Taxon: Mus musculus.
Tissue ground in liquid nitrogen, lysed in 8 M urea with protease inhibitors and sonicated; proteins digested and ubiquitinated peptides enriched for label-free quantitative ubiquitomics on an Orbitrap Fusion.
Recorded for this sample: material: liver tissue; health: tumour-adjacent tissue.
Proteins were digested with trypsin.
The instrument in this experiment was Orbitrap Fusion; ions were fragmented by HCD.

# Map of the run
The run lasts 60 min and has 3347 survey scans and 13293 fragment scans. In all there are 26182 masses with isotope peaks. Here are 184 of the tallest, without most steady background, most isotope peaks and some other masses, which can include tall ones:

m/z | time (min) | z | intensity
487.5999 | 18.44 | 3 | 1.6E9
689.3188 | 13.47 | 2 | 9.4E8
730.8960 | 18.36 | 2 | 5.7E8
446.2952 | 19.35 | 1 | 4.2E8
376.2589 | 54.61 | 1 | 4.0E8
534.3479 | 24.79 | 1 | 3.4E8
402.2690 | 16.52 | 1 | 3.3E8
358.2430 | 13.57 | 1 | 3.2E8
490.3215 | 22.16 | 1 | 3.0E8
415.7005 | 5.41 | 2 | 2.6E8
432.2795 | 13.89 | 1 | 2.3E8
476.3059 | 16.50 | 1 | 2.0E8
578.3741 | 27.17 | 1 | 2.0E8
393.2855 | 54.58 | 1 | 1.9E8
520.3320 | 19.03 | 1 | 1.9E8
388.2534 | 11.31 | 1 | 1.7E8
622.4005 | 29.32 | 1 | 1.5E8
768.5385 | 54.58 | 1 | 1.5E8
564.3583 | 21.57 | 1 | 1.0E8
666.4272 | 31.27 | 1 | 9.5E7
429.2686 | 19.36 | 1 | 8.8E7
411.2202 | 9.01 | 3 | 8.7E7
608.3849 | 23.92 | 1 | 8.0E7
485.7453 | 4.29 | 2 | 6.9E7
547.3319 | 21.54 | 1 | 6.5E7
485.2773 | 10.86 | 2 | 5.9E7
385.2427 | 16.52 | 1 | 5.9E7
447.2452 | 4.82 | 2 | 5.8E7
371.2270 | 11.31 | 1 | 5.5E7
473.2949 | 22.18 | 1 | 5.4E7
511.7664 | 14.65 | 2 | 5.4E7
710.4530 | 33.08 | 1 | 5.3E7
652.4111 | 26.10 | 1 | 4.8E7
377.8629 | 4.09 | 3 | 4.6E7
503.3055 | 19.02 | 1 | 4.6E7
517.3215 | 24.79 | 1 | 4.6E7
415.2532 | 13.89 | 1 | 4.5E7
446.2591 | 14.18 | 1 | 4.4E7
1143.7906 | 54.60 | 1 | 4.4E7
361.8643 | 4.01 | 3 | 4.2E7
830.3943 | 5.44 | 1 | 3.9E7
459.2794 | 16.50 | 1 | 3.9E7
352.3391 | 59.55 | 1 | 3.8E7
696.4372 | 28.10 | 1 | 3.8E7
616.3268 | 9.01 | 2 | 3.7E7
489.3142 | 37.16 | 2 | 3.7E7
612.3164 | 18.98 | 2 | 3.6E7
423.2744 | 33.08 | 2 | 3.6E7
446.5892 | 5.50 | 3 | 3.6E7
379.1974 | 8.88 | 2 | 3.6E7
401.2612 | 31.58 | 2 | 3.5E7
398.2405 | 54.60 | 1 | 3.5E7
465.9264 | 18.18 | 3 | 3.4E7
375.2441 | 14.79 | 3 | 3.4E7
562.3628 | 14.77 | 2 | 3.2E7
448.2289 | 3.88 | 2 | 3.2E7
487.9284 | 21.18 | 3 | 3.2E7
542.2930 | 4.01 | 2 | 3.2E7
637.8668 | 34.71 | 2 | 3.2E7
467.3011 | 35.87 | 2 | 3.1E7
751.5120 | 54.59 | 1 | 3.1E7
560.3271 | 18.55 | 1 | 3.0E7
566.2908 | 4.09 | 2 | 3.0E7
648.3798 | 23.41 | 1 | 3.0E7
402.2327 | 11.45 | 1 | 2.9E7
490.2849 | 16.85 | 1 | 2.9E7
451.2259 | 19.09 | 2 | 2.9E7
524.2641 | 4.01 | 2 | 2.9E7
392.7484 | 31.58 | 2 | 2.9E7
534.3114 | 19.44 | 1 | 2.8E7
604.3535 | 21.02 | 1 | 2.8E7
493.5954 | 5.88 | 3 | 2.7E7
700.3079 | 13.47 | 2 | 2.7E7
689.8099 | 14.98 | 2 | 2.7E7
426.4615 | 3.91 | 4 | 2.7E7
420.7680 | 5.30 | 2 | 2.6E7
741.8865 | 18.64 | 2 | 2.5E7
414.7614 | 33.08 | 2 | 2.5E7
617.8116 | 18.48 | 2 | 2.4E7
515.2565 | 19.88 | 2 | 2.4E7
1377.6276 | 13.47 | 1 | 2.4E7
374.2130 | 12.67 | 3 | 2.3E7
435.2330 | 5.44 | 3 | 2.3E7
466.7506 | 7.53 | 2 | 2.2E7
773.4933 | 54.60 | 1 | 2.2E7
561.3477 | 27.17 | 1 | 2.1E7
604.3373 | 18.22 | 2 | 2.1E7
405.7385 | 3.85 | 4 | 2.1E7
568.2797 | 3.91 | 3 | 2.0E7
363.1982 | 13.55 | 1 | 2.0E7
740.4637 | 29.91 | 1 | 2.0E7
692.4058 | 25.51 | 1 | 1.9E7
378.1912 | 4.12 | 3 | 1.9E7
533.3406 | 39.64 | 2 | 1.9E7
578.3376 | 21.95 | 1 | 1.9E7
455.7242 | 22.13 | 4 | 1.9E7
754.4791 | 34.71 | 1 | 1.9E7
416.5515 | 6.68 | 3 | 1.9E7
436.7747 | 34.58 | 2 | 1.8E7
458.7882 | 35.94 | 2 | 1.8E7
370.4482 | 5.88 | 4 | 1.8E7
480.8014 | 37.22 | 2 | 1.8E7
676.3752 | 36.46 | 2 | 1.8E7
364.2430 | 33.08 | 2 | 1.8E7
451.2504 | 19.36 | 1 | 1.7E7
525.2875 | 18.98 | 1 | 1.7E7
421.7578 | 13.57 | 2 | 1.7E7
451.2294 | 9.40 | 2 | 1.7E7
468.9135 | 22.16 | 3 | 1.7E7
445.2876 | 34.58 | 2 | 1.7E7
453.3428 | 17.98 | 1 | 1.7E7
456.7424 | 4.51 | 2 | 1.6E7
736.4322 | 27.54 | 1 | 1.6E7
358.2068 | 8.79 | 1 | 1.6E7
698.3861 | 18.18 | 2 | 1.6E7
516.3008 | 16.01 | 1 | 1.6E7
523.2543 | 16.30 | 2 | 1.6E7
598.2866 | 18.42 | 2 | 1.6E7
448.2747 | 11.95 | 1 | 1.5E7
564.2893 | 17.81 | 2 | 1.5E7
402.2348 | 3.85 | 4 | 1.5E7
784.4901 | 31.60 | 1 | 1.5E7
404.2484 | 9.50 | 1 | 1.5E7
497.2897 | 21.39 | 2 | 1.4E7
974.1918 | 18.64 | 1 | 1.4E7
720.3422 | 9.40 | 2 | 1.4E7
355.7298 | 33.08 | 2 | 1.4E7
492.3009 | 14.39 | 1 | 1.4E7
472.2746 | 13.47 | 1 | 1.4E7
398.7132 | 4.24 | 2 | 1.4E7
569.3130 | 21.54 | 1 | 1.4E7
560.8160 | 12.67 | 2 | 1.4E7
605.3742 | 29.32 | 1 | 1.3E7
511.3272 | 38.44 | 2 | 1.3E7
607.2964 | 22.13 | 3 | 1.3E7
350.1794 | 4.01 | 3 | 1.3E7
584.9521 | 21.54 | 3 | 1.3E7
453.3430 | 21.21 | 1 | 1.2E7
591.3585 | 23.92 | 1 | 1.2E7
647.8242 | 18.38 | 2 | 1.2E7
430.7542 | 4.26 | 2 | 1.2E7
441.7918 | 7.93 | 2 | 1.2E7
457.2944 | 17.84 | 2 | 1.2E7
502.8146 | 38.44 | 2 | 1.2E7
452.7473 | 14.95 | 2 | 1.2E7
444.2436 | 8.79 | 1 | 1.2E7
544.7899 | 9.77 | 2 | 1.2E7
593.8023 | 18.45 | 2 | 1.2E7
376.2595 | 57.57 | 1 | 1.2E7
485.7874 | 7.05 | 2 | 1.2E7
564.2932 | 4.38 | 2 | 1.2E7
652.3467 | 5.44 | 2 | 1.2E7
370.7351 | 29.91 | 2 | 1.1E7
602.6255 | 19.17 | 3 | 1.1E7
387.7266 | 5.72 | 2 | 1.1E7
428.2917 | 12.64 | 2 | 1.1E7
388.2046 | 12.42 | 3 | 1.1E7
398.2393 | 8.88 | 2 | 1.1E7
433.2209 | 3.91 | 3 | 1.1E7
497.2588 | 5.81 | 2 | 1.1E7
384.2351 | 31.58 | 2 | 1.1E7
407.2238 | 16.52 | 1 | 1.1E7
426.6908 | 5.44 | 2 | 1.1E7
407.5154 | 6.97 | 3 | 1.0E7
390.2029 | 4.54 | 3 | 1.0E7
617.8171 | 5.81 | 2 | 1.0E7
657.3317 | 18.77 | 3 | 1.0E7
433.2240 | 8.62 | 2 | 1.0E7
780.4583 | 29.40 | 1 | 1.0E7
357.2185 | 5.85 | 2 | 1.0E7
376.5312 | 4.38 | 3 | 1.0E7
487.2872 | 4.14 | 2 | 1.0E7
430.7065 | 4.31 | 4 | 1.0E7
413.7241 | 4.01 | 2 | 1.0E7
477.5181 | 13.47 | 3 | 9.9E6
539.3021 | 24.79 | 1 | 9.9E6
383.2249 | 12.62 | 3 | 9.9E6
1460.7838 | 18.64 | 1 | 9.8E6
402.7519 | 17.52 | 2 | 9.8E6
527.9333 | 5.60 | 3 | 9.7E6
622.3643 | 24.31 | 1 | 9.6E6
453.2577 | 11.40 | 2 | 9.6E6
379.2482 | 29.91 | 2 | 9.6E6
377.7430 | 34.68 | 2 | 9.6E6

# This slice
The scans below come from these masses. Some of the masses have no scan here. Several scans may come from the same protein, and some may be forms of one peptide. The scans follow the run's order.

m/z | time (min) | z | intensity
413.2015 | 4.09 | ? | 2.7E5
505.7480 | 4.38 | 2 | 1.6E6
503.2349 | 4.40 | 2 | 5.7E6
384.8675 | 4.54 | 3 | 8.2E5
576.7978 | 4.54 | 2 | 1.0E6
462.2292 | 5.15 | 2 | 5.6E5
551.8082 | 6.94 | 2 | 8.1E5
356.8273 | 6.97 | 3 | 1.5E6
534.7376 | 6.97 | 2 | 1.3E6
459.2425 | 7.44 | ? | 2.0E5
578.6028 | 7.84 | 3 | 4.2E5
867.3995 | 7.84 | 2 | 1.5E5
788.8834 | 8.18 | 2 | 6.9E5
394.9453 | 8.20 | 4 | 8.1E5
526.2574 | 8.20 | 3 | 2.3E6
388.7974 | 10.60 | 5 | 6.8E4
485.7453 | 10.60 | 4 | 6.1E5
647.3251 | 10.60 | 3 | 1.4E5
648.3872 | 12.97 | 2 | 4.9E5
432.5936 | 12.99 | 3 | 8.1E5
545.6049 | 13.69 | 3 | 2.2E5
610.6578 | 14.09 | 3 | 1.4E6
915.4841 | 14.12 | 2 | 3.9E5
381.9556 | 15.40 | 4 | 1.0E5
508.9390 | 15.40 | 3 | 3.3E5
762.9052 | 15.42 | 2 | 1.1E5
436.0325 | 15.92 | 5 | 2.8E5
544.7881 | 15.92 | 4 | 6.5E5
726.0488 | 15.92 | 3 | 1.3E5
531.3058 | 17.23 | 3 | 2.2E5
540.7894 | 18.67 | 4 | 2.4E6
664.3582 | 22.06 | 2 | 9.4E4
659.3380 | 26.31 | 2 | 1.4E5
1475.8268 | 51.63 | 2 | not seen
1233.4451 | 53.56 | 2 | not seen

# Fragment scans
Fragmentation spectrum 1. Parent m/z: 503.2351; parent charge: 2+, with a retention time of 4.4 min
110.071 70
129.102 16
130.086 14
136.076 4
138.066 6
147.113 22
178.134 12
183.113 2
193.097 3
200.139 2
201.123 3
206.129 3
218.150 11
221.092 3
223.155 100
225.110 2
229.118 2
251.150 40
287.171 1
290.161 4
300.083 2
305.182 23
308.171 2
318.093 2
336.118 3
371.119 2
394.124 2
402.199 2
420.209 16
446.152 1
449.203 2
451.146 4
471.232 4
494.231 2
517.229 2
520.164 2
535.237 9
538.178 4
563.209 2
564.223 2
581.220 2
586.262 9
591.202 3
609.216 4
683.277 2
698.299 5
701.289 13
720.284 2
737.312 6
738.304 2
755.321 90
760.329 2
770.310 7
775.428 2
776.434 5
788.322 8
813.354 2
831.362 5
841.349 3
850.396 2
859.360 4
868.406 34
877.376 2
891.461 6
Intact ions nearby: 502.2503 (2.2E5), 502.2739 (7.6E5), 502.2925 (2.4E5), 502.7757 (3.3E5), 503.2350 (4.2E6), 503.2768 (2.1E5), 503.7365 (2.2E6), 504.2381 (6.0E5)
Top candidate: HIGYDDSAK, 0.99
From: S-adenosylmethionine synthase isoform type-1 (Mat1a, Q91X83)
Ions assigned:
| m/z | ion |
|---|---|
| 110.071 | Imm-H |
| 129.102 | y1-H2O |
| 130.086 | y1-NH3 |
| 136.076 | Imm-Y |
| 147.113 | y1 |
| 193.097 | internal GY-CO |
| 200.139 | y2-H2O |
| 201.123 | y2-NH3 |
| 218.150 | y2 |
| 221.092 | internal GY |
| 223.155 | a2 |
| 251.150 | b2 |
| 287.171 | y3-H2O |
| 290.161 | b3-H2O |
| 300.083 | internal DDS-H2O |
| 305.182 | y3 |
| 308.171 | b3 |
| 318.093 | internal DDS |
| 336.118 | internal GYD |
| 394.124 | internal YDD |
| 402.199 | y4-H2O |
| 420.209 | y4 |
| 449.203 | internal IGYD |
| 451.146 | internal GYDD |
| 471.232 | b4 |
| 494.231 | prec-H2O^2 |
| 517.229 | y5-H2O |
| 535.237 | y5 |
| 586.262 | b5 |
| 683.277 | b6-H2O |
| 698.299 | y6 |
| 701.289 | b6 |
| 737.312 | y7-H2O |
| 755.321 | y7 |
| 760.329 | a7 |
| 770.310 | b7-H2O |
| 788.322 | b7 |
| 831.362 | a8 |
| 841.349 | b8-H2O |
| 850.396 | y8-H2O |
| 859.360 | b8 |
| 868.406 | y8 |

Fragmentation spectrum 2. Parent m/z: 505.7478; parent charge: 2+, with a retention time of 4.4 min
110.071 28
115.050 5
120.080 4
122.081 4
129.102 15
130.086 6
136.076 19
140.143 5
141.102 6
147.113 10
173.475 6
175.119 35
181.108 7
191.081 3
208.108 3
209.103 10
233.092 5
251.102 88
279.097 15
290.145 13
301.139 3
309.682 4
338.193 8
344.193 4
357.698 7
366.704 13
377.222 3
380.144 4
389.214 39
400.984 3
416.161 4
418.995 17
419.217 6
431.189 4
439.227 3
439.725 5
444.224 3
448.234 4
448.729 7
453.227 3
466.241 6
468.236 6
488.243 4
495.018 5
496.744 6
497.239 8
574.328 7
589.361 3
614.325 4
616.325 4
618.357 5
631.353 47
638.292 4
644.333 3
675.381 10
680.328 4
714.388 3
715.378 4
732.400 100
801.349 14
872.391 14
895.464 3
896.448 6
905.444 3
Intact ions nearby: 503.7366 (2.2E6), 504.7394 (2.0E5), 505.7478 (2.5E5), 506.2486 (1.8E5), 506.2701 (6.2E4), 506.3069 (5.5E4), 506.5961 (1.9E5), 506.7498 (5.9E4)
Top candidate: DYTK[+114.0429]VDR, 0.99
From: S-adenosylmethionine synthase isoform type-1 (Mat1a, Q91X83) (or a close relative)
Ions assigned:
| m/z | ion |
|---|---|
| 136.076 | Imm-Y |
| 175.119 | y1 |
| 251.102 | a2 |
| 279.097 | b2 |
| 290.145 | y2 |
| 344.193 | internal TK[+114.0429] |
| 357.698 | y5-H2O^2 |
| 366.704 | y5^2 |
| 380.144 | b3 |
| 389.214 | y3 |
| 439.227 | y6-H2O^2 |
| 439.725 | y6-NH3^2 |
| 448.234 | y6^2 |
| 496.744 | prec-H2O^2 |
| 497.239 | prec-NH3^2 |
| 614.325 | y4-NH3 |
| 631.353 | y4 |
| 714.388 | y5-H2O |
| 715.378 | y5-NH3 |
| 732.400 | y5 |
| 895.464 | y6 |
Probably co-isolated: HAYGDQYR, charge 2, m/z 505.23; its peaks: b2 209.103, y3 466.241, y5 638.292, y6 801.349, y7 872.391

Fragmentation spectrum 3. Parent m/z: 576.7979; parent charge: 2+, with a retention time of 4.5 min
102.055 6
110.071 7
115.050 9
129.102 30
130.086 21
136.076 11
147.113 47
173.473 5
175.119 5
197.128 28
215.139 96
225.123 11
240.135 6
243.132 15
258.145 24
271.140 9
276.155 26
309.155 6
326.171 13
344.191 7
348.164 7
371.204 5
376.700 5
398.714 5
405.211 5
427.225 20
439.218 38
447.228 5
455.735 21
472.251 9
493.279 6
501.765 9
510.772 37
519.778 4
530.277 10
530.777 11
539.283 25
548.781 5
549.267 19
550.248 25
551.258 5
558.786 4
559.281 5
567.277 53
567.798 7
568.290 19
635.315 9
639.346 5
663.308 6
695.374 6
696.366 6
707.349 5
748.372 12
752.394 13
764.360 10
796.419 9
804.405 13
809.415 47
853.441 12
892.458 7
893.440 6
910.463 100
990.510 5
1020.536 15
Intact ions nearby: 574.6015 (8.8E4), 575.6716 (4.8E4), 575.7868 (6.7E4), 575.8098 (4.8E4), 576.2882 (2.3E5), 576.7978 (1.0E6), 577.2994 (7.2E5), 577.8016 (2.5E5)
Top candidate: ELTK[+114.0429]QYEK, 0.99
From: 26S proteasome regulatory subunit 10B (Psmc6, P62334)
Ions assigned:
| m/z | ion |
|---|---|
| 102.055 | a1 |
| 129.102 | y1-H2O |
| 130.086 | y1-NH3 |
| 136.076 | Imm-Y |
| 147.113 | y1 |
| 215.139 | a2 |
| 225.123 | b2-H2O |
| 243.132 | b2 |
| 258.145 | y2-H2O |
| 276.155 | y2 |
| 326.171 | b3-H2O |
| 344.191 | internal TK[+114.0429] |
| 371.204 | internal K[+114.0429]Q |
| 405.211 | y5^2 |
| 439.218 | y3 |
| 455.735 | y6^2 |
| 472.251 | internal TK[+114.0429]Q |
| 549.267 | y4-H2O |
| 550.248 | y4-NH3 |
| 567.277 | y4 |
| 567.798 | prec-H2O^2 |
| 568.290 | prec-NH3^2 |
| 635.315 | internal TK[+114.0429]QY |
| 663.308 | internal K[+114.0429]QYE |
| 696.366 | b5-H2O |
| 809.415 | y5 |
| 892.458 | y6-H2O |
| 893.440 | y6-NH3 |
| 910.463 | y6 |

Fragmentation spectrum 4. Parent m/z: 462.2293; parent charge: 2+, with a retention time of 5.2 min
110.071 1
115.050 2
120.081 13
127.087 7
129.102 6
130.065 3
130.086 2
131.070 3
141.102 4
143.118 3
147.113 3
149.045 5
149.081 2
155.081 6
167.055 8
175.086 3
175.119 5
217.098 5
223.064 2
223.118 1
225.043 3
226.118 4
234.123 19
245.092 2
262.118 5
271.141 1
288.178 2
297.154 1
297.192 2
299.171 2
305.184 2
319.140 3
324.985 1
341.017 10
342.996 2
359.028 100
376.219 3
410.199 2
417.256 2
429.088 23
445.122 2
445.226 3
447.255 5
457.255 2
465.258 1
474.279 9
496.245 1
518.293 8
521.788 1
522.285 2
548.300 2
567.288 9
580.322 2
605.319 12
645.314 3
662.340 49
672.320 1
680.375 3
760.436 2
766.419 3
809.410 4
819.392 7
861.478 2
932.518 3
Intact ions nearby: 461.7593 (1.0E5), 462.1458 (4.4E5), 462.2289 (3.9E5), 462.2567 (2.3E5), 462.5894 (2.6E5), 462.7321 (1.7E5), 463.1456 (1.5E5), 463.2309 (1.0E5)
Top candidate: NFGMGK[+114.0429]R, 0.99
From: Cytochrome P450 2F2 (Cyp2f2, P33267) (or a close relative)
Ions assigned:
| m/z | ion |
|---|---|
| 120.081 | Imm-F |
| 175.119 | y1 |
| 234.123 | a2 |
| 245.092 | b2-NH3 |
| 262.118 | b2 |
| 319.140 | b3 |
| 417.256 | y2 |
| 457.255 | y3-NH3 |
| 474.279 | y3 |
| 605.319 | y4 |
| 645.314 | y5-NH3 |
| 662.340 | y5 |
| 809.410 | y6 |

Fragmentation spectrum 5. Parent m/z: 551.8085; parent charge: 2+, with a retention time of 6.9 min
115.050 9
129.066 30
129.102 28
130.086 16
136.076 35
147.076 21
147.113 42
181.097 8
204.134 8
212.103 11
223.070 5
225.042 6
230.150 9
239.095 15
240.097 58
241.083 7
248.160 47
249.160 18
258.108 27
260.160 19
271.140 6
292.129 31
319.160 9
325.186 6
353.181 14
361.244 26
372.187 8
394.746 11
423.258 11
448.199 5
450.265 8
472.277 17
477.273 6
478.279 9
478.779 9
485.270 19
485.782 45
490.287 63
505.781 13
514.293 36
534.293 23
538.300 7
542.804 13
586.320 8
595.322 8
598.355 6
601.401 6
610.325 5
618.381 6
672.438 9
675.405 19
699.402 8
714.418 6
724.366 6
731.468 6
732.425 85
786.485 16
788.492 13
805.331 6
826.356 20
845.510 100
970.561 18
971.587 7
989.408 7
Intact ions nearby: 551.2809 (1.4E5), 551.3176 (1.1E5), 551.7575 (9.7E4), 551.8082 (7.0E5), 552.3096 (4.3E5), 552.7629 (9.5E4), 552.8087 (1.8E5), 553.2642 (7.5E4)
Top candidate: EQLK[+114.0429]ELTK, 0.99
From: 26S proteasome regulatory subunit 10B (Psmc6, P62334)
Ions assigned:
| m/z | ion |
|---|---|
| 129.102 | y1-H2O |
| 130.086 | y1-NH3 |
| 147.113 | y1 |
| 230.150 | y2-H2O |
| 240.097 | b2-H2O |
| 241.083 | b2-NH3 |
| 248.160 | y2 |
| 258.108 | b2 |
| 353.181 | b3-H2O |
| 361.244 | y3 |
| 372.187 | internal K[+114.0429]E |
| 423.258 | y6^2 |
| 472.277 | y4-H2O |
| 478.279 | y7-H2O^2 |
| 478.779 | y7-NH3^2 |
| 485.270 | internal LK[+114.0429]E |
| 490.287 | y4 |
| 542.804 | prec-H2O^2 |
| 586.320 | internal K[+114.0429]ELT |
| 595.322 | b4-H2O |
| 598.355 | internal LK[+114.0429]EL |
| 714.418 | y5-H2O |
| 724.366 | b5-H2O |
| 732.425 | y5 |
| 845.510 | y6 |

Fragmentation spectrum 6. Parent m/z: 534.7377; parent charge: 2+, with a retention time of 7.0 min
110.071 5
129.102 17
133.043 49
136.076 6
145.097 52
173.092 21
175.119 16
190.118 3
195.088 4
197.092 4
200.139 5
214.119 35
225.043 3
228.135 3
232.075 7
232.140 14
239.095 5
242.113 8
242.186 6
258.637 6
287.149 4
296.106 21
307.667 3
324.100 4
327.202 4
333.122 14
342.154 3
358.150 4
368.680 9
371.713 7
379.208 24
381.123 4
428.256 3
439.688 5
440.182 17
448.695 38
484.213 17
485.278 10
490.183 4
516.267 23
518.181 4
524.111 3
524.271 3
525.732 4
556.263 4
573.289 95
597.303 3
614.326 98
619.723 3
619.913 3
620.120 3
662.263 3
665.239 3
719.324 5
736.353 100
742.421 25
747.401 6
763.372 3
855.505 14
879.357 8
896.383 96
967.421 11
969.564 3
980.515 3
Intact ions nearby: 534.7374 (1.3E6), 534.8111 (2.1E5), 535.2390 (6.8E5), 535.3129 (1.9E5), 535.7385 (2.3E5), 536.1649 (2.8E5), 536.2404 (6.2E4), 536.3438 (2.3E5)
Top candidate: TAC[+57.0215]YGHFGR, 0.99
From: S-adenosylmethionine synthase isoform type-1 (Mat1a, Q91X83)
Ions assigned:
| m/z | ion |
|---|---|
| 110.071 | Imm-H |
| 133.043 | Imm-C(cam) |
| 136.076 | Imm-Y |
| 145.097 | a2 |
| 173.092 | b2 |
| 175.119 | y1 |
| 195.088 | internal GH |
| 232.075 | internal AC[+57.0215] |
| 232.140 | y2 |
| 258.637 | y4^2 |
| 287.149 | y5^2 |
| 296.106 | internal C[+57.0215]Y-CO |
| 324.100 | internal C[+57.0215]Y |
| 333.122 | b3 |
| 342.154 | internal GHF |
| 358.150 | internal YGH |
| 368.680 | y6^2 |
| 379.208 | y3 |
| 381.123 | internal C[+57.0215]YG |
| 440.182 | y7-NH3^2 |
| 448.695 | y7^2 |
| 484.213 | y8^2 |
| 516.267 | y4 |
| 518.181 | internal C[+57.0215]YGH |
| 525.732 | prec-H2O^2 |
| 556.263 | y5-NH3 |
| 573.289 | y5 |
| 719.324 | y6-NH3 |
| 736.353 | y6 |
| 879.357 | y7-NH3 |
| 896.383 | y7 |
| 967.421 | y8 |

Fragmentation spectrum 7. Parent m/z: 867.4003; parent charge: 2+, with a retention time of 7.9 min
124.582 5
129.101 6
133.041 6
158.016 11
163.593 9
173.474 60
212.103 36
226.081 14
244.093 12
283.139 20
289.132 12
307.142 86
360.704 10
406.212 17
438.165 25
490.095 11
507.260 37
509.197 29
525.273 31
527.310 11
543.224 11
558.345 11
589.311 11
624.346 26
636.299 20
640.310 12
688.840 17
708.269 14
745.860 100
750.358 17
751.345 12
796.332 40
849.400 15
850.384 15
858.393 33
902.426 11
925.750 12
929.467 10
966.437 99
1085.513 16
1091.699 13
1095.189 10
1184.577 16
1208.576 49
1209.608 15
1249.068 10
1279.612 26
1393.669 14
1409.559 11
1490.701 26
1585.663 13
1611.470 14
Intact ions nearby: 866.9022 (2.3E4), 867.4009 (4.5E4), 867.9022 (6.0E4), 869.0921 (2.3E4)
Top candidate: QDPNAK[+114.0429]VAC[+57.0215]ETVC[+57.0215]K, 0.99
From: S-adenosylmethionine synthase isoform type-1 (Mat1a, Q91X83)
Ions assigned:
| m/z | ion |
|---|---|
| 129.101 | y1-H2O |
| 133.041 | Imm-C(cam) |
| 212.103 | internal PN |
| 226.081 | b2-H2O |
| 244.093 | b2 |
| 283.139 | internal PNA |
| 289.132 | y2-H2O |
| 307.142 | y2 |
| 406.212 | y3 |
| 438.165 | b4-NH3 |
| 507.260 | y4 |
| 509.197 | b5-NH3 |
| 624.346 | internal PNAK[+114.0429]V |
| 636.299 | y5 |
| 640.310 | y10^2 |
| 745.860 | y12^2 |
| 750.358 | b6-H2O |
| 796.332 | y6 |
| 858.393 | prec-H2O^2 |
| 966.437 | y8 |
| 1208.576 | y9 |
| 1279.612 | y10 |
| 1490.701 | y12 |

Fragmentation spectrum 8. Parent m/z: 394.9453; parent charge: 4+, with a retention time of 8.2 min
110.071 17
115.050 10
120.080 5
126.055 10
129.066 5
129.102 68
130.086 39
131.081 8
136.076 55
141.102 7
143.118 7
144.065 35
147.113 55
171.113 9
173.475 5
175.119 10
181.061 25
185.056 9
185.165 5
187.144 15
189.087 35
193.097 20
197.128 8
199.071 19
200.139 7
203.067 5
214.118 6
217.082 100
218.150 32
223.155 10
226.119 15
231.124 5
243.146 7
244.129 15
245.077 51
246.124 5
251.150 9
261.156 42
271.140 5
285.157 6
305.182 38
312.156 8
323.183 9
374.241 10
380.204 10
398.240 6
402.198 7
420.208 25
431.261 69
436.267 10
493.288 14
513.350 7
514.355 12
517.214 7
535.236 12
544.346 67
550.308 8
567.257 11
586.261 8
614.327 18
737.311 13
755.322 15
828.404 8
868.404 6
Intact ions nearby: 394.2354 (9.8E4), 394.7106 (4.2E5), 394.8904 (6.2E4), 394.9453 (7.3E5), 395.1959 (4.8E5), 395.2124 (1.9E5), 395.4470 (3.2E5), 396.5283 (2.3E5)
Compared with scan 1, this peptide measures about 571.30 Da heavier. Recurring here: scan 1's y1, y2, y3, y4, y5, y7 and y8.
Top candidate: DTIK[+114.0429]HIGYDDSAK, 0.99
From: S-adenosylmethionine synthase isoform type-1 (Mat1a, Q91X83)
Ions assigned:
| m/z | ion |
|---|---|
| 110.071 | Imm-H |
| 129.102 | y1-H2O |
| 130.086 | y1-NH3 |
| 136.076 | Imm-Y |
| 147.113 | y1 |
| 189.087 | a2 |
| 199.071 | b2-H2O |
| 200.139 | y2-H2O |
| 217.082 | b2 |
| 218.150 | y2 |
| 305.182 | y3 |
| 312.156 | b3-H2O |
| 402.198 | y4-H2O |
| 420.208 | y4 |
| 493.288 | internal IK[+114.0429]H |
| 535.236 | y5 |
| 550.308 | internal K[+114.0429]HIG |
| 737.311 | y7-H2O |
| 755.322 | y7 |
| 868.404 | y8 |

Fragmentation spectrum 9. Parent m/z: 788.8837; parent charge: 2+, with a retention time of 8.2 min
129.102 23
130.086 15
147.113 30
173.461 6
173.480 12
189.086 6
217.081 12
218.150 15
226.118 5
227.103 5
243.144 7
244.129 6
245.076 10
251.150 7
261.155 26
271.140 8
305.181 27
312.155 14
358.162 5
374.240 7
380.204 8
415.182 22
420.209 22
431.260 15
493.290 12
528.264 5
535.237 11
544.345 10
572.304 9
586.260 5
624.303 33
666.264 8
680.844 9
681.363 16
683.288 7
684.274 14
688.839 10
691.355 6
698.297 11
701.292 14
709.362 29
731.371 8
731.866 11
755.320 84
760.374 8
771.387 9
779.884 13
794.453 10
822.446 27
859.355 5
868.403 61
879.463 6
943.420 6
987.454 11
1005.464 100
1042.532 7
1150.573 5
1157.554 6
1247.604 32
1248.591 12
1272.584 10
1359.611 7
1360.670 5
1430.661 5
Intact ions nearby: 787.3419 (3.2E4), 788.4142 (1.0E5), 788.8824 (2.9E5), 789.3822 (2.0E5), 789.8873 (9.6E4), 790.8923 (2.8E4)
Same neutral mass as scan 8, at another charge and at about the same time. Shared peaks include scan 8's b2, y1, y2, y3, y4, y5, y7 and y8.
Top candidate: DTIK[+114.0429]HIGYDDSAK, 0.99
From: S-adenosylmethionine synthase isoform type-1 (Mat1a, Q91X83)
Ions assigned:
| m/z | ion |
|---|---|
| 129.102 | y1-H2O |
| 130.086 | y1-NH3 |
| 147.113 | y1 |
| 189.086 | a2 |
| 217.081 | b2 |
| 218.150 | y2 |
| 251.150 | internal HI |
| 305.181 | y3 |
| 312.155 | b3-H2O |
| 380.204 | internal K[+114.0429]H |
| 420.209 | y4 |
| 493.290 | internal IK[+114.0429]H |
| 535.237 | y5 |
| 572.304 | b4 |
| 624.303 | y10^2 |
| 680.844 | y11^2 |
| 681.363 | a5 |
| 691.355 | b5-H2O |
| 698.297 | y6 |
| 709.362 | b5 |
| 731.371 | y12^2 |
| 731.866 | y12^2+i |
| 755.320 | y7 |
| 779.884 | prec-H2O^2 |
| 794.453 | a6 |
| 822.446 | b6 |
| 868.403 | y8 |
| 879.463 | b7 |
| 987.454 | y9-H2O |
| 1005.464 | y9 |
| 1042.532 | b8 |
| 1157.554 | b9 |
| 1247.604 | y10 |
| 1272.584 | b10 |
| 1359.611 | b11 |
| 1430.661 | b12 |

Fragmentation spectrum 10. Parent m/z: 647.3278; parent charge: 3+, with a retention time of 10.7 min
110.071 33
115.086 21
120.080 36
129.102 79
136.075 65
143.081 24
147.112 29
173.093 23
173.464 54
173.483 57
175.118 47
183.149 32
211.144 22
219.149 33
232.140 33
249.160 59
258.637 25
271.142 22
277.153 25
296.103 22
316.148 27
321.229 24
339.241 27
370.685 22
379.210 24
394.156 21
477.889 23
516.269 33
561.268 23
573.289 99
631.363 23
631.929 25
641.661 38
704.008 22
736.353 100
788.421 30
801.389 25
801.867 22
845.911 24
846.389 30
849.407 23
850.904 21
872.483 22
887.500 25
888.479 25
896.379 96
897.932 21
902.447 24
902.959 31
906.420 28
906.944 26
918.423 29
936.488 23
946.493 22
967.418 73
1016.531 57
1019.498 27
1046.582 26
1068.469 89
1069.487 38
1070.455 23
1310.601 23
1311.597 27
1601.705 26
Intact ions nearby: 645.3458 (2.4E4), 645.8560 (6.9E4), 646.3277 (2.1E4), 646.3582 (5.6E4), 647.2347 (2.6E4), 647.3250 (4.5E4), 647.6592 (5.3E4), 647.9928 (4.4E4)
Compared with scan 6, the neutral mass is about 871.50 Da heavier. Recurring here: scan 6's y2, y3, y4, y4^2, y5, y6, y7 and y8.
Top candidate: KPIYQK[+114.0429]TAC[+57.0215]YGHFGR, 0.90
From: S-adenosylmethionine synthase isoform type-1 (Mat1a, Q91X83)
Ions assigned:
| m/z | ion |
|---|---|
| 110.071 | Imm-H |
| 120.080 | Imm-F |
| 136.075 | Imm-Y |
| 173.093 | internal TA |
| 175.118 | y1 |
| 183.149 | internal PI-CO |
| 211.144 | internal PI |
| 232.140 | y2 |
| 249.160 | internal IY-CO |
| 258.637 | y4^2 |
| 277.153 | internal IY |
| 321.229 | b3-H2O |
| 339.241 | b3 |
| 379.210 | y3 |
| 516.269 | y4 |
| 573.289 | y5 |
| 641.661 | prec-NH3^3 |
| 736.353 | y6 |
| 845.911 | b13-H2O^2 |
| 846.389 | b13-NH3^2 |
| 849.407 | y13-NH3^2 |
| 872.483 | b6 |
| 896.379 | y7 |
| 897.932 | y14-NH3^2 |
| 906.420 | y14^2 |
| 967.418 | y8 |
| 1068.469 | y9 |
| 1310.601 | y10 |
| 1311.597 | y10+i |
| 1601.705 | y12 |

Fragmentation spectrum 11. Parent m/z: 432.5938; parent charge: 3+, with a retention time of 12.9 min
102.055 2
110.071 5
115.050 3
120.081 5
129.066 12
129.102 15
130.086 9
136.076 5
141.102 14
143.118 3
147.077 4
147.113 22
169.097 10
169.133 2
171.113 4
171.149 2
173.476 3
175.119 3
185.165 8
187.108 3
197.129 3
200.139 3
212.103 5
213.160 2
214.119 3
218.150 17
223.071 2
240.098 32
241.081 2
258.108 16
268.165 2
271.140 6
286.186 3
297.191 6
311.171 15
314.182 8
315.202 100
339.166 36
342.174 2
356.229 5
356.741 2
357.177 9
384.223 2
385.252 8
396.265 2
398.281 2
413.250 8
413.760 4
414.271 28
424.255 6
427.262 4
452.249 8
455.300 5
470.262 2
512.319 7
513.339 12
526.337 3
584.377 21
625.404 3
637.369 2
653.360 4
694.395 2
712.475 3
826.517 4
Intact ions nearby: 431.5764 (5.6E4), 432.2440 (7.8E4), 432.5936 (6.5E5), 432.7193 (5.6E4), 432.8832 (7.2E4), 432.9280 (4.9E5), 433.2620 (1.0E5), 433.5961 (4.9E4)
Top candidate: EQVIK[+114.0429]AVVPAK, 0.99
From: S-adenosylmethionine synthase isoform type-1 (Mat1a, Q91X83)
Ions assigned:
| m/z | ion |
|---|---|
| 102.055 | a1 |
| 129.102 | y1-H2O |
| 130.086 | y1-NH3 |
| 141.102 | internal PA-CO |
| 143.118 | internal AV-CO |
| 147.113 | y1 |
| 169.097 | internal PA |
| 169.133 | internal VP-CO |
| 171.113 | internal AV |
| 185.165 | internal VI-CO |
| 197.129 | internal VP |
| 200.139 | y2-H2O |
| 213.160 | internal VI |
| 218.150 | y2 |
| 240.098 | b2-H2O |
| 241.081 | b2-NH3 |
| 258.108 | b2 |
| 268.165 | internal VPA |
| 286.186 | internal K[+114.0429]A-CO |
| 297.191 | y3-H2O |
| 314.182 | internal K[+114.0429]A |
| 315.202 | y3 |
| 339.166 | b3-H2O |
| 356.229 | internal IK[+114.0429] |
| 357.177 | b3 |
| 413.250 | internal K[+114.0429]AV |
| 413.760 | y7^2 |
| 414.271 | y4 |
| 452.249 | b4-H2O |
| 455.300 | internal VIK[+114.0429] |
| 470.262 | b4 |
| 512.319 | internal K[+114.0429]AVV |
| 513.339 | y5 |
| 526.337 | internal VIK[+114.0429]A |
| 584.377 | y6 |
| 826.517 | y7 |

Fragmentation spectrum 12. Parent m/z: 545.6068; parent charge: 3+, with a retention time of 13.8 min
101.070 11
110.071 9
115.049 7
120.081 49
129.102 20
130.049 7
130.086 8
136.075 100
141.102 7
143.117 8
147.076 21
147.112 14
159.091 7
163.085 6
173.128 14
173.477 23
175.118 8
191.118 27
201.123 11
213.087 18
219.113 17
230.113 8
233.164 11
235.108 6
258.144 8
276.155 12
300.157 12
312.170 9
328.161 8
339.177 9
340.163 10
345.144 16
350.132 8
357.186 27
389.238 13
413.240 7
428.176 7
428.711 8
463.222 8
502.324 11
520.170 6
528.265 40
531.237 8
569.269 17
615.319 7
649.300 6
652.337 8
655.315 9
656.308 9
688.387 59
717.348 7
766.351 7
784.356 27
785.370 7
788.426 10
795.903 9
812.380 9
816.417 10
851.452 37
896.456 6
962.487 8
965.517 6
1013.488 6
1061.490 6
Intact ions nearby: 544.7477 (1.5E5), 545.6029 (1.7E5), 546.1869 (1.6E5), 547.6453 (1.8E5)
Top candidate: K[+114.0429]NPDSQYGELIEK, 0.99
From: UMP-CMP kinase (Cmpk1, Q9DBP5)
Ions assigned:
| m/z | ion |
|---|---|
| 101.070 | Imm-Q |
| 129.102 | y1-H2O |
| 130.086 | y1-NH3 |
| 136.075 | Imm-Y |
| 147.112 | y1 |
| 213.087 | internal PD |
| 219.113 | b3-NH3^2 |
| 258.144 | y2-H2O |
| 276.155 | y2 |
| 300.157 | internal GEL |
| 339.177 | b2-H2O |
| 340.163 | b2-NH3 |
| 350.132 | internal YGE |
| 357.186 | b2 |
| 389.238 | y3 |
| 413.240 | internal GELI |
| 428.176 | internal PDSQ |
| 502.324 | y4 |
| 569.269 | b4 |
| 656.308 | b5 |
| 688.387 | y6 |
| 766.351 | b6-H2O |
| 784.356 | b6 |
| 851.452 | y7 |
| 962.487 | y8-NH3 |

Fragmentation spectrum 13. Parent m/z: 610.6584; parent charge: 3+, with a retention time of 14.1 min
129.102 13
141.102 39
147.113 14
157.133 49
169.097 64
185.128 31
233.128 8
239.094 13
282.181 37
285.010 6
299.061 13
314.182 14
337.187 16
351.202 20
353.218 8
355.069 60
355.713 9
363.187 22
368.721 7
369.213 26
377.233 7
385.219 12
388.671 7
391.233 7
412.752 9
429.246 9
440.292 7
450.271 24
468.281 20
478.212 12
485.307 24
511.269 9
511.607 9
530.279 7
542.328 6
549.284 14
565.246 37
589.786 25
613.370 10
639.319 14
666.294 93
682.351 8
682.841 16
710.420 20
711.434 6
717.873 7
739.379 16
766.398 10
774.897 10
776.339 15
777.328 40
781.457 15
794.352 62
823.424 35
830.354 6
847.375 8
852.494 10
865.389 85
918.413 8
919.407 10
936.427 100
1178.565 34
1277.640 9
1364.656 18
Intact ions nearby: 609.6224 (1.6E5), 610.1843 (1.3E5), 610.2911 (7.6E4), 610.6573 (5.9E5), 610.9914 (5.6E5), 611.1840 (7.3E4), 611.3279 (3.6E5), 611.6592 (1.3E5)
Top candidate: LAPALSVK[+114.0429]AAQTSDSEK, 0.99
From: Transaldolase (Taldo1, Q93092)
Ions assigned:
| m/z | ion |
|---|---|
| 129.102 | y1-H2O |
| 141.102 | internal AP-CO |
| 147.113 | y1 |
| 157.133 | a2 |
| 169.097 | internal AP |
| 185.128 | b2 |
| 282.181 | b3 |
| 314.182 | internal K[+114.0429]A |
| 353.218 | b4 |
| 363.187 | y3 |
| 369.213 | internal PALS |
| 385.219 | internal K[+114.0429]AA |
| 388.671 | y7-H2O^2 |
| 429.246 | internal SVK[+114.0429] |
| 468.281 | internal PALSV |
| 478.212 | y4 |
| 542.328 | internal LSVK[+114.0429] |
| 549.284 | y15^3 |
| 565.246 | y5 |
| 589.786 | y10^2 |
| 639.319 | y11^2 |
| 666.294 | y6 |
| 682.841 | y12^2 |
| 710.420 | internal PALSVK[+114.0429] |
| 739.379 | y13^2 |
| 774.897 | y14^2 |
| 776.339 | y7-H2O |
| 777.328 | y7-NH3 |
| 794.352 | y7 |
| 823.424 | y15^2 |
| 847.375 | y8-H2O |
| 865.389 | y8 |
| 918.413 | y9-H2O |
| 919.407 | y9-NH3 |
| 936.427 | y9 |
| 1178.565 | y10 |
| 1277.640 | y11 |
| 1364.656 | y12 |

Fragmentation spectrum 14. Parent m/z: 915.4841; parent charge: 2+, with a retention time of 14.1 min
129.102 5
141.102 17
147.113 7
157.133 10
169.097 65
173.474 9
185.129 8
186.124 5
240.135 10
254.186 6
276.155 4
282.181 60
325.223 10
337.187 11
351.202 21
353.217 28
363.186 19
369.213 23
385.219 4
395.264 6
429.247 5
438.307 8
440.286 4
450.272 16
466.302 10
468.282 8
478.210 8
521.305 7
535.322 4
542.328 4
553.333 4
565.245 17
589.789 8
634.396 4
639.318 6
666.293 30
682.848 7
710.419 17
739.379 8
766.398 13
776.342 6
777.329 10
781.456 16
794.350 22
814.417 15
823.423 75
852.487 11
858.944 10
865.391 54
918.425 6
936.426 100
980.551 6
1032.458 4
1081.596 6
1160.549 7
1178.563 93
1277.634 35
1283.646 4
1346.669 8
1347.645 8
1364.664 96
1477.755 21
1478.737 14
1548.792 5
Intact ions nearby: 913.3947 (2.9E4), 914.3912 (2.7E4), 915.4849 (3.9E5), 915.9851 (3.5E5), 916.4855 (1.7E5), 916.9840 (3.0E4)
Same neutral mass as scan 13, at another charge and at about the same time. Shared peaks include that scan's y9, y10, y10^2, y11, y11^2, y12, y13^2 and y15^2.
Top candidate: LAPALSVK[+114.0429]AAQTSDSEK, 0.99
From: Transaldolase (Taldo1, Q93092)
Ions assigned:
| m/z | ion |
|---|---|
| 129.102 | y1-H2O |
| 141.102 | internal AP-CO |
| 147.113 | y1 |
| 157.133 | a2 |
| 169.097 | internal AP |
| 185.129 | b2 |
| 240.135 | internal APA |
| 254.186 | a3 |
| 276.155 | y2 |
| 282.181 | b3 |
| 325.223 | a4 |
| 353.217 | b4 |
| 363.186 | y3 |
| 369.213 | internal PALS |
| 385.219 | internal K[+114.0429]AA |
| 429.247 | internal SVK[+114.0429] |
| 438.307 | a5 |
| 466.302 | b5 |
| 468.282 | internal PALSV |
| 478.210 | y4 |
| 535.322 | b6-H2O |
| 542.328 | internal LSVK[+114.0429] |
| 553.333 | b6 |
| 565.245 | y5 |
| 589.789 | y10^2 |
| 634.396 | b7-H2O |
| 639.318 | y11^2 |
| 666.293 | y6 |
| 710.419 | internal PALSVK[+114.0429] |
| 739.379 | y13^2 |
| 776.342 | y7-H2O |
| 777.329 | y7-NH3 |
| 794.350 | y7 |
| 814.417 | y15-H2O^2 |
| 823.423 | y15^2 |
| 858.944 | y16^2 |
| 865.391 | y8 |
| 918.425 | y9-H2O |
| 936.426 | y9 |
| 1160.549 | y10-H2O |
| 1178.563 | y10 |
| 1277.634 | y11 |
| 1346.669 | y12-H2O |
| 1347.645 | y12-NH3 |
| 1364.664 | y12 |
| 1477.755 | y13 |
| 1548.792 | y14 |

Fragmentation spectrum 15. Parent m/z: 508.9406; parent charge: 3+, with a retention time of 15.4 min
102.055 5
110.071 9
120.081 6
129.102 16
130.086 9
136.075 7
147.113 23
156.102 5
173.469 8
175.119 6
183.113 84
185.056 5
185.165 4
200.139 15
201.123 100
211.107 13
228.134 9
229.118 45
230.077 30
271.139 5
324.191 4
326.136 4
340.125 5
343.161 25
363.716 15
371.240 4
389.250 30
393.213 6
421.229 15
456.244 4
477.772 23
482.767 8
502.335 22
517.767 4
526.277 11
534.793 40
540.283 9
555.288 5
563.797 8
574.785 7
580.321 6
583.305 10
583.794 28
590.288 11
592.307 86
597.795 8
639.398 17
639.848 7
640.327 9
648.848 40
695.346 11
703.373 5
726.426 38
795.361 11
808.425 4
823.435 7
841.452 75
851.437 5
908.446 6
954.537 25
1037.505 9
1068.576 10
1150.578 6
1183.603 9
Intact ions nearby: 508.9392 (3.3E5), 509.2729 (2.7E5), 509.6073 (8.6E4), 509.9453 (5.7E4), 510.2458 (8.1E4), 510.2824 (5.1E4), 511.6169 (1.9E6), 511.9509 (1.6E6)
Top candidate: EVLDNLDSHLK[+114.0429]K, 0.99
From: L-gulonolactone oxidase (Gulo, P58710)
Ions assigned:
| m/z | ion |
|---|---|
| 102.055 | a1 |
| 110.071 | Imm-H |
| 129.102 | y1-H2O |
| 130.086 | y1-NH3 |
| 147.113 | y1 |
| 200.139 | internal NL-CO |
| 201.123 | a2 |
| 211.107 | b2-H2O |
| 228.134 | internal NL |
| 229.118 | b2 |
| 230.077 | internal DN |
| 324.191 | b3-H2O |
| 340.125 | internal DSH |
| 343.161 | internal LDN |
| 363.716 | y5^2 |
| 371.240 | y2-H2O |
| 389.250 | y2 |
| 421.229 | y6^2 |
| 456.244 | internal LDNL |
| 477.772 | y7^2 |
| 502.335 | y3 |
| 526.277 | y8-NH3^2 |
| 534.793 | y8^2 |
| 580.321 | internal SHLK[+114.0429] |
| 583.305 | y9-H2O^2 |
| 583.794 | y9-NH3^2 |
| 592.307 | y9^2 |
| 639.398 | y4 |
| 639.848 | y10-H2O^2 |
| 648.848 | y10^2 |
| 726.426 | y5 |
| 823.435 | y6-H2O |
| 841.452 | y6 |
| 954.537 | y7 |
| 1068.576 | y8 |
| 1183.603 | y9 |

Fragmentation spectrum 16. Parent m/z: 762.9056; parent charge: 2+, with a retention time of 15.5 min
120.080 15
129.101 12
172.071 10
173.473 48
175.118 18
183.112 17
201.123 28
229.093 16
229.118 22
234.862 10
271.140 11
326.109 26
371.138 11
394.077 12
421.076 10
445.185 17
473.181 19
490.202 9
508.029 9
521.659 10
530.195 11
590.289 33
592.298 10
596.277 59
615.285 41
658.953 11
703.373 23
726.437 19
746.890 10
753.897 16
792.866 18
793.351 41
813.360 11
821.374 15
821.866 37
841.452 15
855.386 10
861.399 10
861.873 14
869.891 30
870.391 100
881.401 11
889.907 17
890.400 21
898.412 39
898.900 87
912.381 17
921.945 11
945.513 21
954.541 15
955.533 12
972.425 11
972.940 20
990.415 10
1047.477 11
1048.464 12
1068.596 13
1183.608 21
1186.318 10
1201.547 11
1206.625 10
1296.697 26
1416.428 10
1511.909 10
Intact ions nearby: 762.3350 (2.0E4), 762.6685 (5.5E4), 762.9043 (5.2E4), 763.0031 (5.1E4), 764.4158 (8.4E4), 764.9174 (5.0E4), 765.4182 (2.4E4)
Same neutral mass as scan 15, at another charge and at about the same time. Shared peaks include scan 15's b2, y5, y6, y7, y8, y9 and y9^2.
Top candidate: EVLDNLDSHLK[+114.0429]K, 0.85
From: L-gulonolactone oxidase (Gulo, P58710)
Ions assigned:
| m/z | ion |
|---|---|
| 129.101 | y1-H2O |
| 201.123 | a2 |
| 229.118 | b2 |
| 592.298 | y9^2 |
| 726.437 | y5 |
| 753.897 | prec-H2O^2 |
| 841.452 | y6 |
| 954.541 | y7 |
| 1068.596 | y8 |
| 1183.608 | y9 |
| 1296.697 | y10 |

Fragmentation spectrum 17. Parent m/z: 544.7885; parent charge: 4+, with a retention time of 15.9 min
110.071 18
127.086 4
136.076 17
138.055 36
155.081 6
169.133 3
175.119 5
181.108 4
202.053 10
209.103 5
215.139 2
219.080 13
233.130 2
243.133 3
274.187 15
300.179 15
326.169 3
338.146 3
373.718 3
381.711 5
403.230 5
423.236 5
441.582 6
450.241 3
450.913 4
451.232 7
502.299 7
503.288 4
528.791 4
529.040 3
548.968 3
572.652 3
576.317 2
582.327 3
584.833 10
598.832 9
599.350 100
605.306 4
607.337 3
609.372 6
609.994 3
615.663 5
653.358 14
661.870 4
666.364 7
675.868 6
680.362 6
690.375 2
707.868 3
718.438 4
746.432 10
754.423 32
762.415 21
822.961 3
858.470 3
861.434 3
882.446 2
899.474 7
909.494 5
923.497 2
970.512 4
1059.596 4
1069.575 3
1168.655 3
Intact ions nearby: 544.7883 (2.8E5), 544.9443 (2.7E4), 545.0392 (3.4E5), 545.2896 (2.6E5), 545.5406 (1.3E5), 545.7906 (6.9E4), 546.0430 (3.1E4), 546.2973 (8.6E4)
Top candidate: AM[+15.9949]LEAHPK[+114.0429]VVAHYPVEVR, 0.99
From: L-gulonolactone oxidase (Gulo, P58710)
Ions assigned:
| m/z | ion |
|---|---|
| 110.071 | Imm-H |
| 136.076 | Imm-Y |
| 155.081 | b2-CH4SO |
| 175.119 | y1 |
| 181.108 | internal AH-CO |
| 209.103 | internal AH |
| 215.139 | internal LE-CO |
| 219.080 | b2 |
| 243.133 | internal LE |
| 274.187 | y2 |
| 300.179 | y5^2 |
| 326.169 | internal PVE |
| 338.146 | internal EAH |
| 381.711 | y6^2 |
| 403.230 | y3 |
| 450.241 | y7^2 |
| 451.232 | internal LEAH |
| 502.299 | y4 |
| 503.288 | y12^3 |
| 528.791 | prec-CH4SO^4 |
| 529.040 | prec-CH4SO^4+i |
| 548.968 | y13^3 |
| 572.652 | y14^3 |
| 576.317 | y10-NH3^2 |
| 582.327 | y5-NH3 |
| 584.833 | y10^2 |
| 599.350 | y5 |
| 605.306 | b6-CH4SO |
| 609.372 | internal PK[+114.0429]VVA |
| 615.663 | y15^3 |
| 653.358 | y16^3 |
| 707.868 | b12^2 |
| 746.432 | internal PK[+114.0429]VVAH |
| 754.423 | y12^2 |
| 762.415 | y6 |
| 858.470 | y14^2 |
| 882.446 | y7-NH3 |
| 899.474 | y7 |
| 970.512 | y8 |
| 1069.575 | y9 |
| 1168.655 | y10 |

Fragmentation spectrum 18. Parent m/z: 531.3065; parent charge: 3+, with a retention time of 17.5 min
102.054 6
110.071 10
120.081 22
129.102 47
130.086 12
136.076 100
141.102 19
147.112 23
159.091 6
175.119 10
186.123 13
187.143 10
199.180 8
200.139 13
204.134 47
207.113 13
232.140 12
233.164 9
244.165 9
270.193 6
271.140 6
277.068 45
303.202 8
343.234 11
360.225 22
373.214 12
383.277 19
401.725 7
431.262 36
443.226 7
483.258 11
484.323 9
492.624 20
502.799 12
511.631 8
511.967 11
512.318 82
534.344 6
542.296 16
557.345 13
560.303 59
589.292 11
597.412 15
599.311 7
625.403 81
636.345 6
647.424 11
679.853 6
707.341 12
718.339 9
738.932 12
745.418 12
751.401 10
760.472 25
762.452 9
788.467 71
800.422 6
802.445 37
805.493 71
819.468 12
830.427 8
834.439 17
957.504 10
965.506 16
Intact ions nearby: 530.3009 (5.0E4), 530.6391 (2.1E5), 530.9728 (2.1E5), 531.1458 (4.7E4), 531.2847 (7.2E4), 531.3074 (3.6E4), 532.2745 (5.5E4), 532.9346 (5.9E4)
Top candidate: RLIELYK[+114.0429]EAGVGK via the M+2 peak, 0.99
From: Transaldolase (Taldo1, Q93092)
Ions assigned:
| m/z | ion |
|---|---|
| 102.054 | Imm-E |
| 129.102 | y1-H2O |
| 130.086 | y1-NH3 |
| 136.076 | Imm-Y |
| 147.112 | y1 |
| 186.123 | y2-H2O |
| 204.134 | y2 |
| 270.193 | b2 |
| 303.202 | y3 |
| 360.225 | y4 |
| 383.277 | b3 |
| 401.725 | y7^2 |
| 431.262 | y5 |
| 443.226 | internal K[+114.0429]EA |
| 483.258 | y8^2 |
| 484.323 | a4 |
| 512.318 | b4 |
| 542.296 | y6-H2O |
| 560.303 | y6 |
| 597.412 | a5 |
| 625.403 | b5 |
| 760.472 | a6 |
| 788.467 | b6 |
| 802.445 | y7 |
| 965.506 | y8 |

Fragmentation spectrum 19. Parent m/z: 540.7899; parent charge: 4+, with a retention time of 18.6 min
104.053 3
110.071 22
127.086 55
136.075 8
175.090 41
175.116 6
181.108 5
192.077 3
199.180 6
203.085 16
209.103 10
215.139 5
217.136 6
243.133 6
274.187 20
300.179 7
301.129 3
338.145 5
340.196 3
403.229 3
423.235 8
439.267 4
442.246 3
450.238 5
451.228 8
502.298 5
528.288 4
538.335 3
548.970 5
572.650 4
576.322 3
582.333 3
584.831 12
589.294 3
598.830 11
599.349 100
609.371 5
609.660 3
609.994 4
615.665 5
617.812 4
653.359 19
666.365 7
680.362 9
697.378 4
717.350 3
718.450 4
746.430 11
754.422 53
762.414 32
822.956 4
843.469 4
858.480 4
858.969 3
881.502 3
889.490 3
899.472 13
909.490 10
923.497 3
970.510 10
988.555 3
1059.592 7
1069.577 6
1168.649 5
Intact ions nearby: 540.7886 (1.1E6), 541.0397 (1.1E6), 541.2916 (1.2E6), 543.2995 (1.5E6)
Against scan 17, the neutral mass is about 15.99 Da lighter. The peaks in common include scan 17's y9, y10, y10^2, y12^2, y13^3, y14^3, y15^3 and y16^3. Shifted by that mass: scan 17's b2 to 203.085.
Top candidate: AMLEAHPK[+114.0429]VVAHYPVEVR, 0.99
From: L-gulonolactone oxidase (Gulo, P58710)
Ions assigned:
| m/z | ion |
|---|---|
| 104.053 | Imm-M |
| 110.071 | Imm-H |
| 136.075 | Imm-Y |
| 175.090 | a2 |
| 175.116 | y1 |
| 181.108 | internal AH-CO |
| 203.085 | b2 |
| 209.103 | internal AH |
| 215.139 | internal LE-CO |
| 243.133 | internal LE |
| 274.187 | y2 |
| 300.179 | y5^2 |
| 301.129 | internal HY |
| 338.145 | internal EAH |
| 340.196 | internal PK[+114.0429] |
| 403.229 | y3 |
| 439.267 | internal PK[+114.0429]V |
| 450.238 | y7^2 |
| 451.228 | internal LEAH |
| 502.298 | y4 |
| 538.335 | internal PK[+114.0429]VV |
| 548.970 | y13^3 |
| 572.650 | y14^3 |
| 576.322 | internal HPK[+114.0429]V |
| 584.831 | y10^2 |
| 599.349 | y5 |
| 609.371 | internal PK[+114.0429]VVA |
| 615.665 | y15^3 |
| 653.359 | y16^3 |
| 697.378 | y11-NH3^2 |
| 746.430 | internal PK[+114.0429]VVAH |
| 754.422 | y12^2 |
| 762.414 | y6 |
| 822.956 | y13^2 |
| 899.472 | y7 |
| 970.510 | y8 |
| 1069.577 | y9 |
| 1168.649 | y10 |

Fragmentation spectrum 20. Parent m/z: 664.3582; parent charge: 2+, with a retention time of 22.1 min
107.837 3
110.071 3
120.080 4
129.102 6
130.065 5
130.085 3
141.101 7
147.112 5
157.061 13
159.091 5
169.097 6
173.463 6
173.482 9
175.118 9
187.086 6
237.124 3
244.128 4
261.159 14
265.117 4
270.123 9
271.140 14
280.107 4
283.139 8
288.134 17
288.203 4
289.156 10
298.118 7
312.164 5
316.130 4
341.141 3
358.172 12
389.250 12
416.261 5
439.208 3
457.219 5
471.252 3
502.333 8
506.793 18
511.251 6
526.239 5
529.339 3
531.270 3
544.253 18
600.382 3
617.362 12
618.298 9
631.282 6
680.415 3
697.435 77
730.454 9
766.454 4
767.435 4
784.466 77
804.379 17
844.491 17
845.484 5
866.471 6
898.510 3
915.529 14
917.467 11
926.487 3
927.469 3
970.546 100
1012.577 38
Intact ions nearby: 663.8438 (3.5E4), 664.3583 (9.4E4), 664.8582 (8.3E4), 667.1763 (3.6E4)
Top candidate: DK[+114.0429]WSPALQIR, 0.99
From: Ubiquitin-conjugating enzyme E2 N (Ube2n, P61089)
Ions assigned:
| m/z | ion |
|---|---|
| 141.101 | internal PA-CO |
| 159.091 | Imm-W |
| 169.097 | internal PA |
| 175.118 | y1 |
| 288.203 | y2 |
| 341.141 | b2-NH3 |
| 358.172 | b2 |
| 416.261 | y3 |
| 526.239 | b3-H2O |
| 544.253 | b3 |
| 600.382 | y5 |
| 631.282 | b4 |
| 680.415 | y6-NH3 |
| 697.435 | y6 |
| 766.454 | y7-H2O |
| 767.435 | y7-NH3 |
| 784.466 | y7 |
| 970.546 | y8 |

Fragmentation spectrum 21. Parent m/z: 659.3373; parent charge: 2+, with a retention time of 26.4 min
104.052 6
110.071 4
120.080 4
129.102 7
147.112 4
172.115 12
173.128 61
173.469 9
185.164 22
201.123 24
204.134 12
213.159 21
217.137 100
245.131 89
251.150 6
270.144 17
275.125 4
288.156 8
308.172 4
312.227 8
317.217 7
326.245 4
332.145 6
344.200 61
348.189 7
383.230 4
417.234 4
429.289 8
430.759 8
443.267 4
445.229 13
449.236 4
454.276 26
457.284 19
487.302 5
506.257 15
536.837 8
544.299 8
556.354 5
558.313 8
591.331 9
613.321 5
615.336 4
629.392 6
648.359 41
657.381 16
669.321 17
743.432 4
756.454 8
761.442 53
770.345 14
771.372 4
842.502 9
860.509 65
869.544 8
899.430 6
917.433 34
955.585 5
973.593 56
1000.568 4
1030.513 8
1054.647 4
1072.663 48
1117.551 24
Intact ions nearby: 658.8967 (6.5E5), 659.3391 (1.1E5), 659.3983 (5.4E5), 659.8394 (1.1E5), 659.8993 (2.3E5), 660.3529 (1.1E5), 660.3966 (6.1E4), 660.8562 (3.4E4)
Top candidate: SISIFTYGTSNK, 0.99
From: S-adenosylmethionine synthase isoform type-1 (Mat1a, Q91X83)
Ions assigned:
| m/z | ion |
|---|---|
| 120.080 | Imm-F |
| 129.102 | y1-H2O |
| 147.112 | y1 |
| 173.128 | a2 |
| 201.123 | b2 |
| 270.144 | b3-H2O |
| 288.156 | b3 |
| 348.189 | y3 |
| 383.230 | b4-H2O |
| 449.236 | y4 |
| 506.257 | y5 |
| 669.321 | y6 |
| 899.430 | y8-H2O |
| 917.433 | y8 |
| 1030.513 | y9 |
| 1117.551 | y10 |

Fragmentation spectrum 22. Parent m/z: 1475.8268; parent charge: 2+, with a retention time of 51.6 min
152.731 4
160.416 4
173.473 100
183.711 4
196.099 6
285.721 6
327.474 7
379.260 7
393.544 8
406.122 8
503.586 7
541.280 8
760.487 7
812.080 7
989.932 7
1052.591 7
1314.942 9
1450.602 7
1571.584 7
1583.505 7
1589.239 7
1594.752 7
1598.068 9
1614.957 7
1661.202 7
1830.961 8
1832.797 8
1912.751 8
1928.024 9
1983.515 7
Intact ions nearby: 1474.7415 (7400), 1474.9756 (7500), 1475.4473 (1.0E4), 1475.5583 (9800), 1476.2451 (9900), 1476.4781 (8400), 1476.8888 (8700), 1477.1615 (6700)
Top candidate: no reliable match

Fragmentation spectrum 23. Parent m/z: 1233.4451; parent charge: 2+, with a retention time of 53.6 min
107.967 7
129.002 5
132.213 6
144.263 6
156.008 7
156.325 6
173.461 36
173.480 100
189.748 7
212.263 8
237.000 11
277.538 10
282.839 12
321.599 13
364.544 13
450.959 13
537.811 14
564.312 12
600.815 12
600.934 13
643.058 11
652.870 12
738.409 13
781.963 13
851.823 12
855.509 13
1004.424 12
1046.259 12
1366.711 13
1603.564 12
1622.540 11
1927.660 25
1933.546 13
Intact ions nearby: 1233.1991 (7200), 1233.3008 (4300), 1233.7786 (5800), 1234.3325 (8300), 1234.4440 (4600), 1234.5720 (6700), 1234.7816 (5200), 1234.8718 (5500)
Top candidate: not identified

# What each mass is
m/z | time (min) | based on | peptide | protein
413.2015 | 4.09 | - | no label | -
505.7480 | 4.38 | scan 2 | DYTK[+114.0429]VDR | Mat1a (or a close relative)
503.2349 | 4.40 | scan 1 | HIGYDDSAK | Mat1a
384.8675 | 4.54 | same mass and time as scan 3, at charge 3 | ELTK[+114.0429]QYEK | Psmc6
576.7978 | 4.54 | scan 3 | ELTK[+114.0429]QYEK | Psmc6
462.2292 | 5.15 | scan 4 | NFGMGK[+114.0429]R | Cyp2f2 (or a close relative)
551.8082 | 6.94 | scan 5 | EQLK[+114.0429]ELTK | Psmc6
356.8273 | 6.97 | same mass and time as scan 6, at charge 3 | TAC[+57.0215]YGHFGR | Mat1a
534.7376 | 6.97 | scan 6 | TAC[+57.0215]YGHFGR | Mat1a
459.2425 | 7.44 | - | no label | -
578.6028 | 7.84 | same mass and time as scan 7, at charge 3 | QDPNAK[+114.0429]VAC[+57.0215]ETVC[+57.0215]K | Mat1a
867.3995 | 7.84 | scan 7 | QDPNAK[+114.0429]VAC[+57.0215]ETVC[+57.0215]K | Mat1a
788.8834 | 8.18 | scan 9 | DTIK[+114.0429]HIGYDDSAK | Mat1a
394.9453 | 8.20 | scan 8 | DTIK[+114.0429]HIGYDDSAK | Mat1a
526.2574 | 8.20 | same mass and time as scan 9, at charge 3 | DTIK[+114.0429]HIGYDDSAK | Mat1a
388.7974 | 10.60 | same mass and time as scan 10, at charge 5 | KPIYQK[+114.0429]TAC[+57.0215]YGHFGR | Mat1a
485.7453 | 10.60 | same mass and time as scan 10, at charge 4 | KPIYQK[+114.0429]TAC[+57.0215]YGHFGR | Mat1a
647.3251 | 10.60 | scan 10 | KPIYQK[+114.0429]TAC[+57.0215]YGHFGR | Mat1a
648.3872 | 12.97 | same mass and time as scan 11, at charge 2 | EQVIK[+114.0429]AVVPAK | Mat1a
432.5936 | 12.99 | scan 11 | EQVIK[+114.0429]AVVPAK | Mat1a
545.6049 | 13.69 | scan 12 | K[+114.0429]NPDSQYGELIEK | Cmpk1
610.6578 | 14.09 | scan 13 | LAPALSVK[+114.0429]AAQTSDSEK | Taldo1
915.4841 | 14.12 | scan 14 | LAPALSVK[+114.0429]AAQTSDSEK | Taldo1
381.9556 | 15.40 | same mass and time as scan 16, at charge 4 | EVLDNLDSHLK[+114.0429]K | Gulo
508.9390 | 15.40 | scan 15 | EVLDNLDSHLK[+114.0429]K | Gulo
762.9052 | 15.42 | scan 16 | EVLDNLDSHLK[+114.0429]K | Gulo
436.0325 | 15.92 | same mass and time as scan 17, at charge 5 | AM[+15.9949]LEAHPK[+114.0429]VVAHYPVEVR | Gulo
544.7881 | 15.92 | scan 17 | AM[+15.9949]LEAHPK[+114.0429]VVAHYPVEVR | Gulo
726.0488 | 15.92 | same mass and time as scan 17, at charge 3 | AM[+15.9949]LEAHPK[+114.0429]VVAHYPVEVR | Gulo
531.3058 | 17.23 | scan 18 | RLIELYK[+114.0429]EAGVGK via the M+2 peak | Taldo1
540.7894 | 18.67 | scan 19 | AMLEAHPK[+114.0429]VVAHYPVEVR | Gulo
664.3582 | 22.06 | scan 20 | DK[+114.0429]WSPALQIR | Ube2n
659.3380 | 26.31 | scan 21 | SISIFTYGTSNK | Mat1a
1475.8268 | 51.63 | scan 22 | no label | -
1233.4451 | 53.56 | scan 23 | no label | -

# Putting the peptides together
- Scans 1, 2, 6, 7, 8, 9, 10, 11 and 21: 8 peptides of S-adenosylmethionine synthase isoform type-1 (Mat1a, Q91X83). These scans cover residues 49-62, 86-98, 225-235, 287-293, 330-341 and 369-383 of its 396 residues. 1 of the peptides could also come from a close relative.
- Scans 3 and 5: 2 peptides of 26S proteasome regulatory subunit 10B (Psmc6, P62334). These scans cover residues 31-42 of its 389 residues.
- Scans 13, 14 and 18: 2 peptides of Transaldolase (Taldo1, Q93092). These scans cover residues 124-136 and 270-286 of its 337 residues.
- Scans 15, 16, 17 and 19: 2 peptides of L-gulonolactone oxidase (Gulo, P58710). These scans cover residues 201-212 and 325-342 of its 440 residues.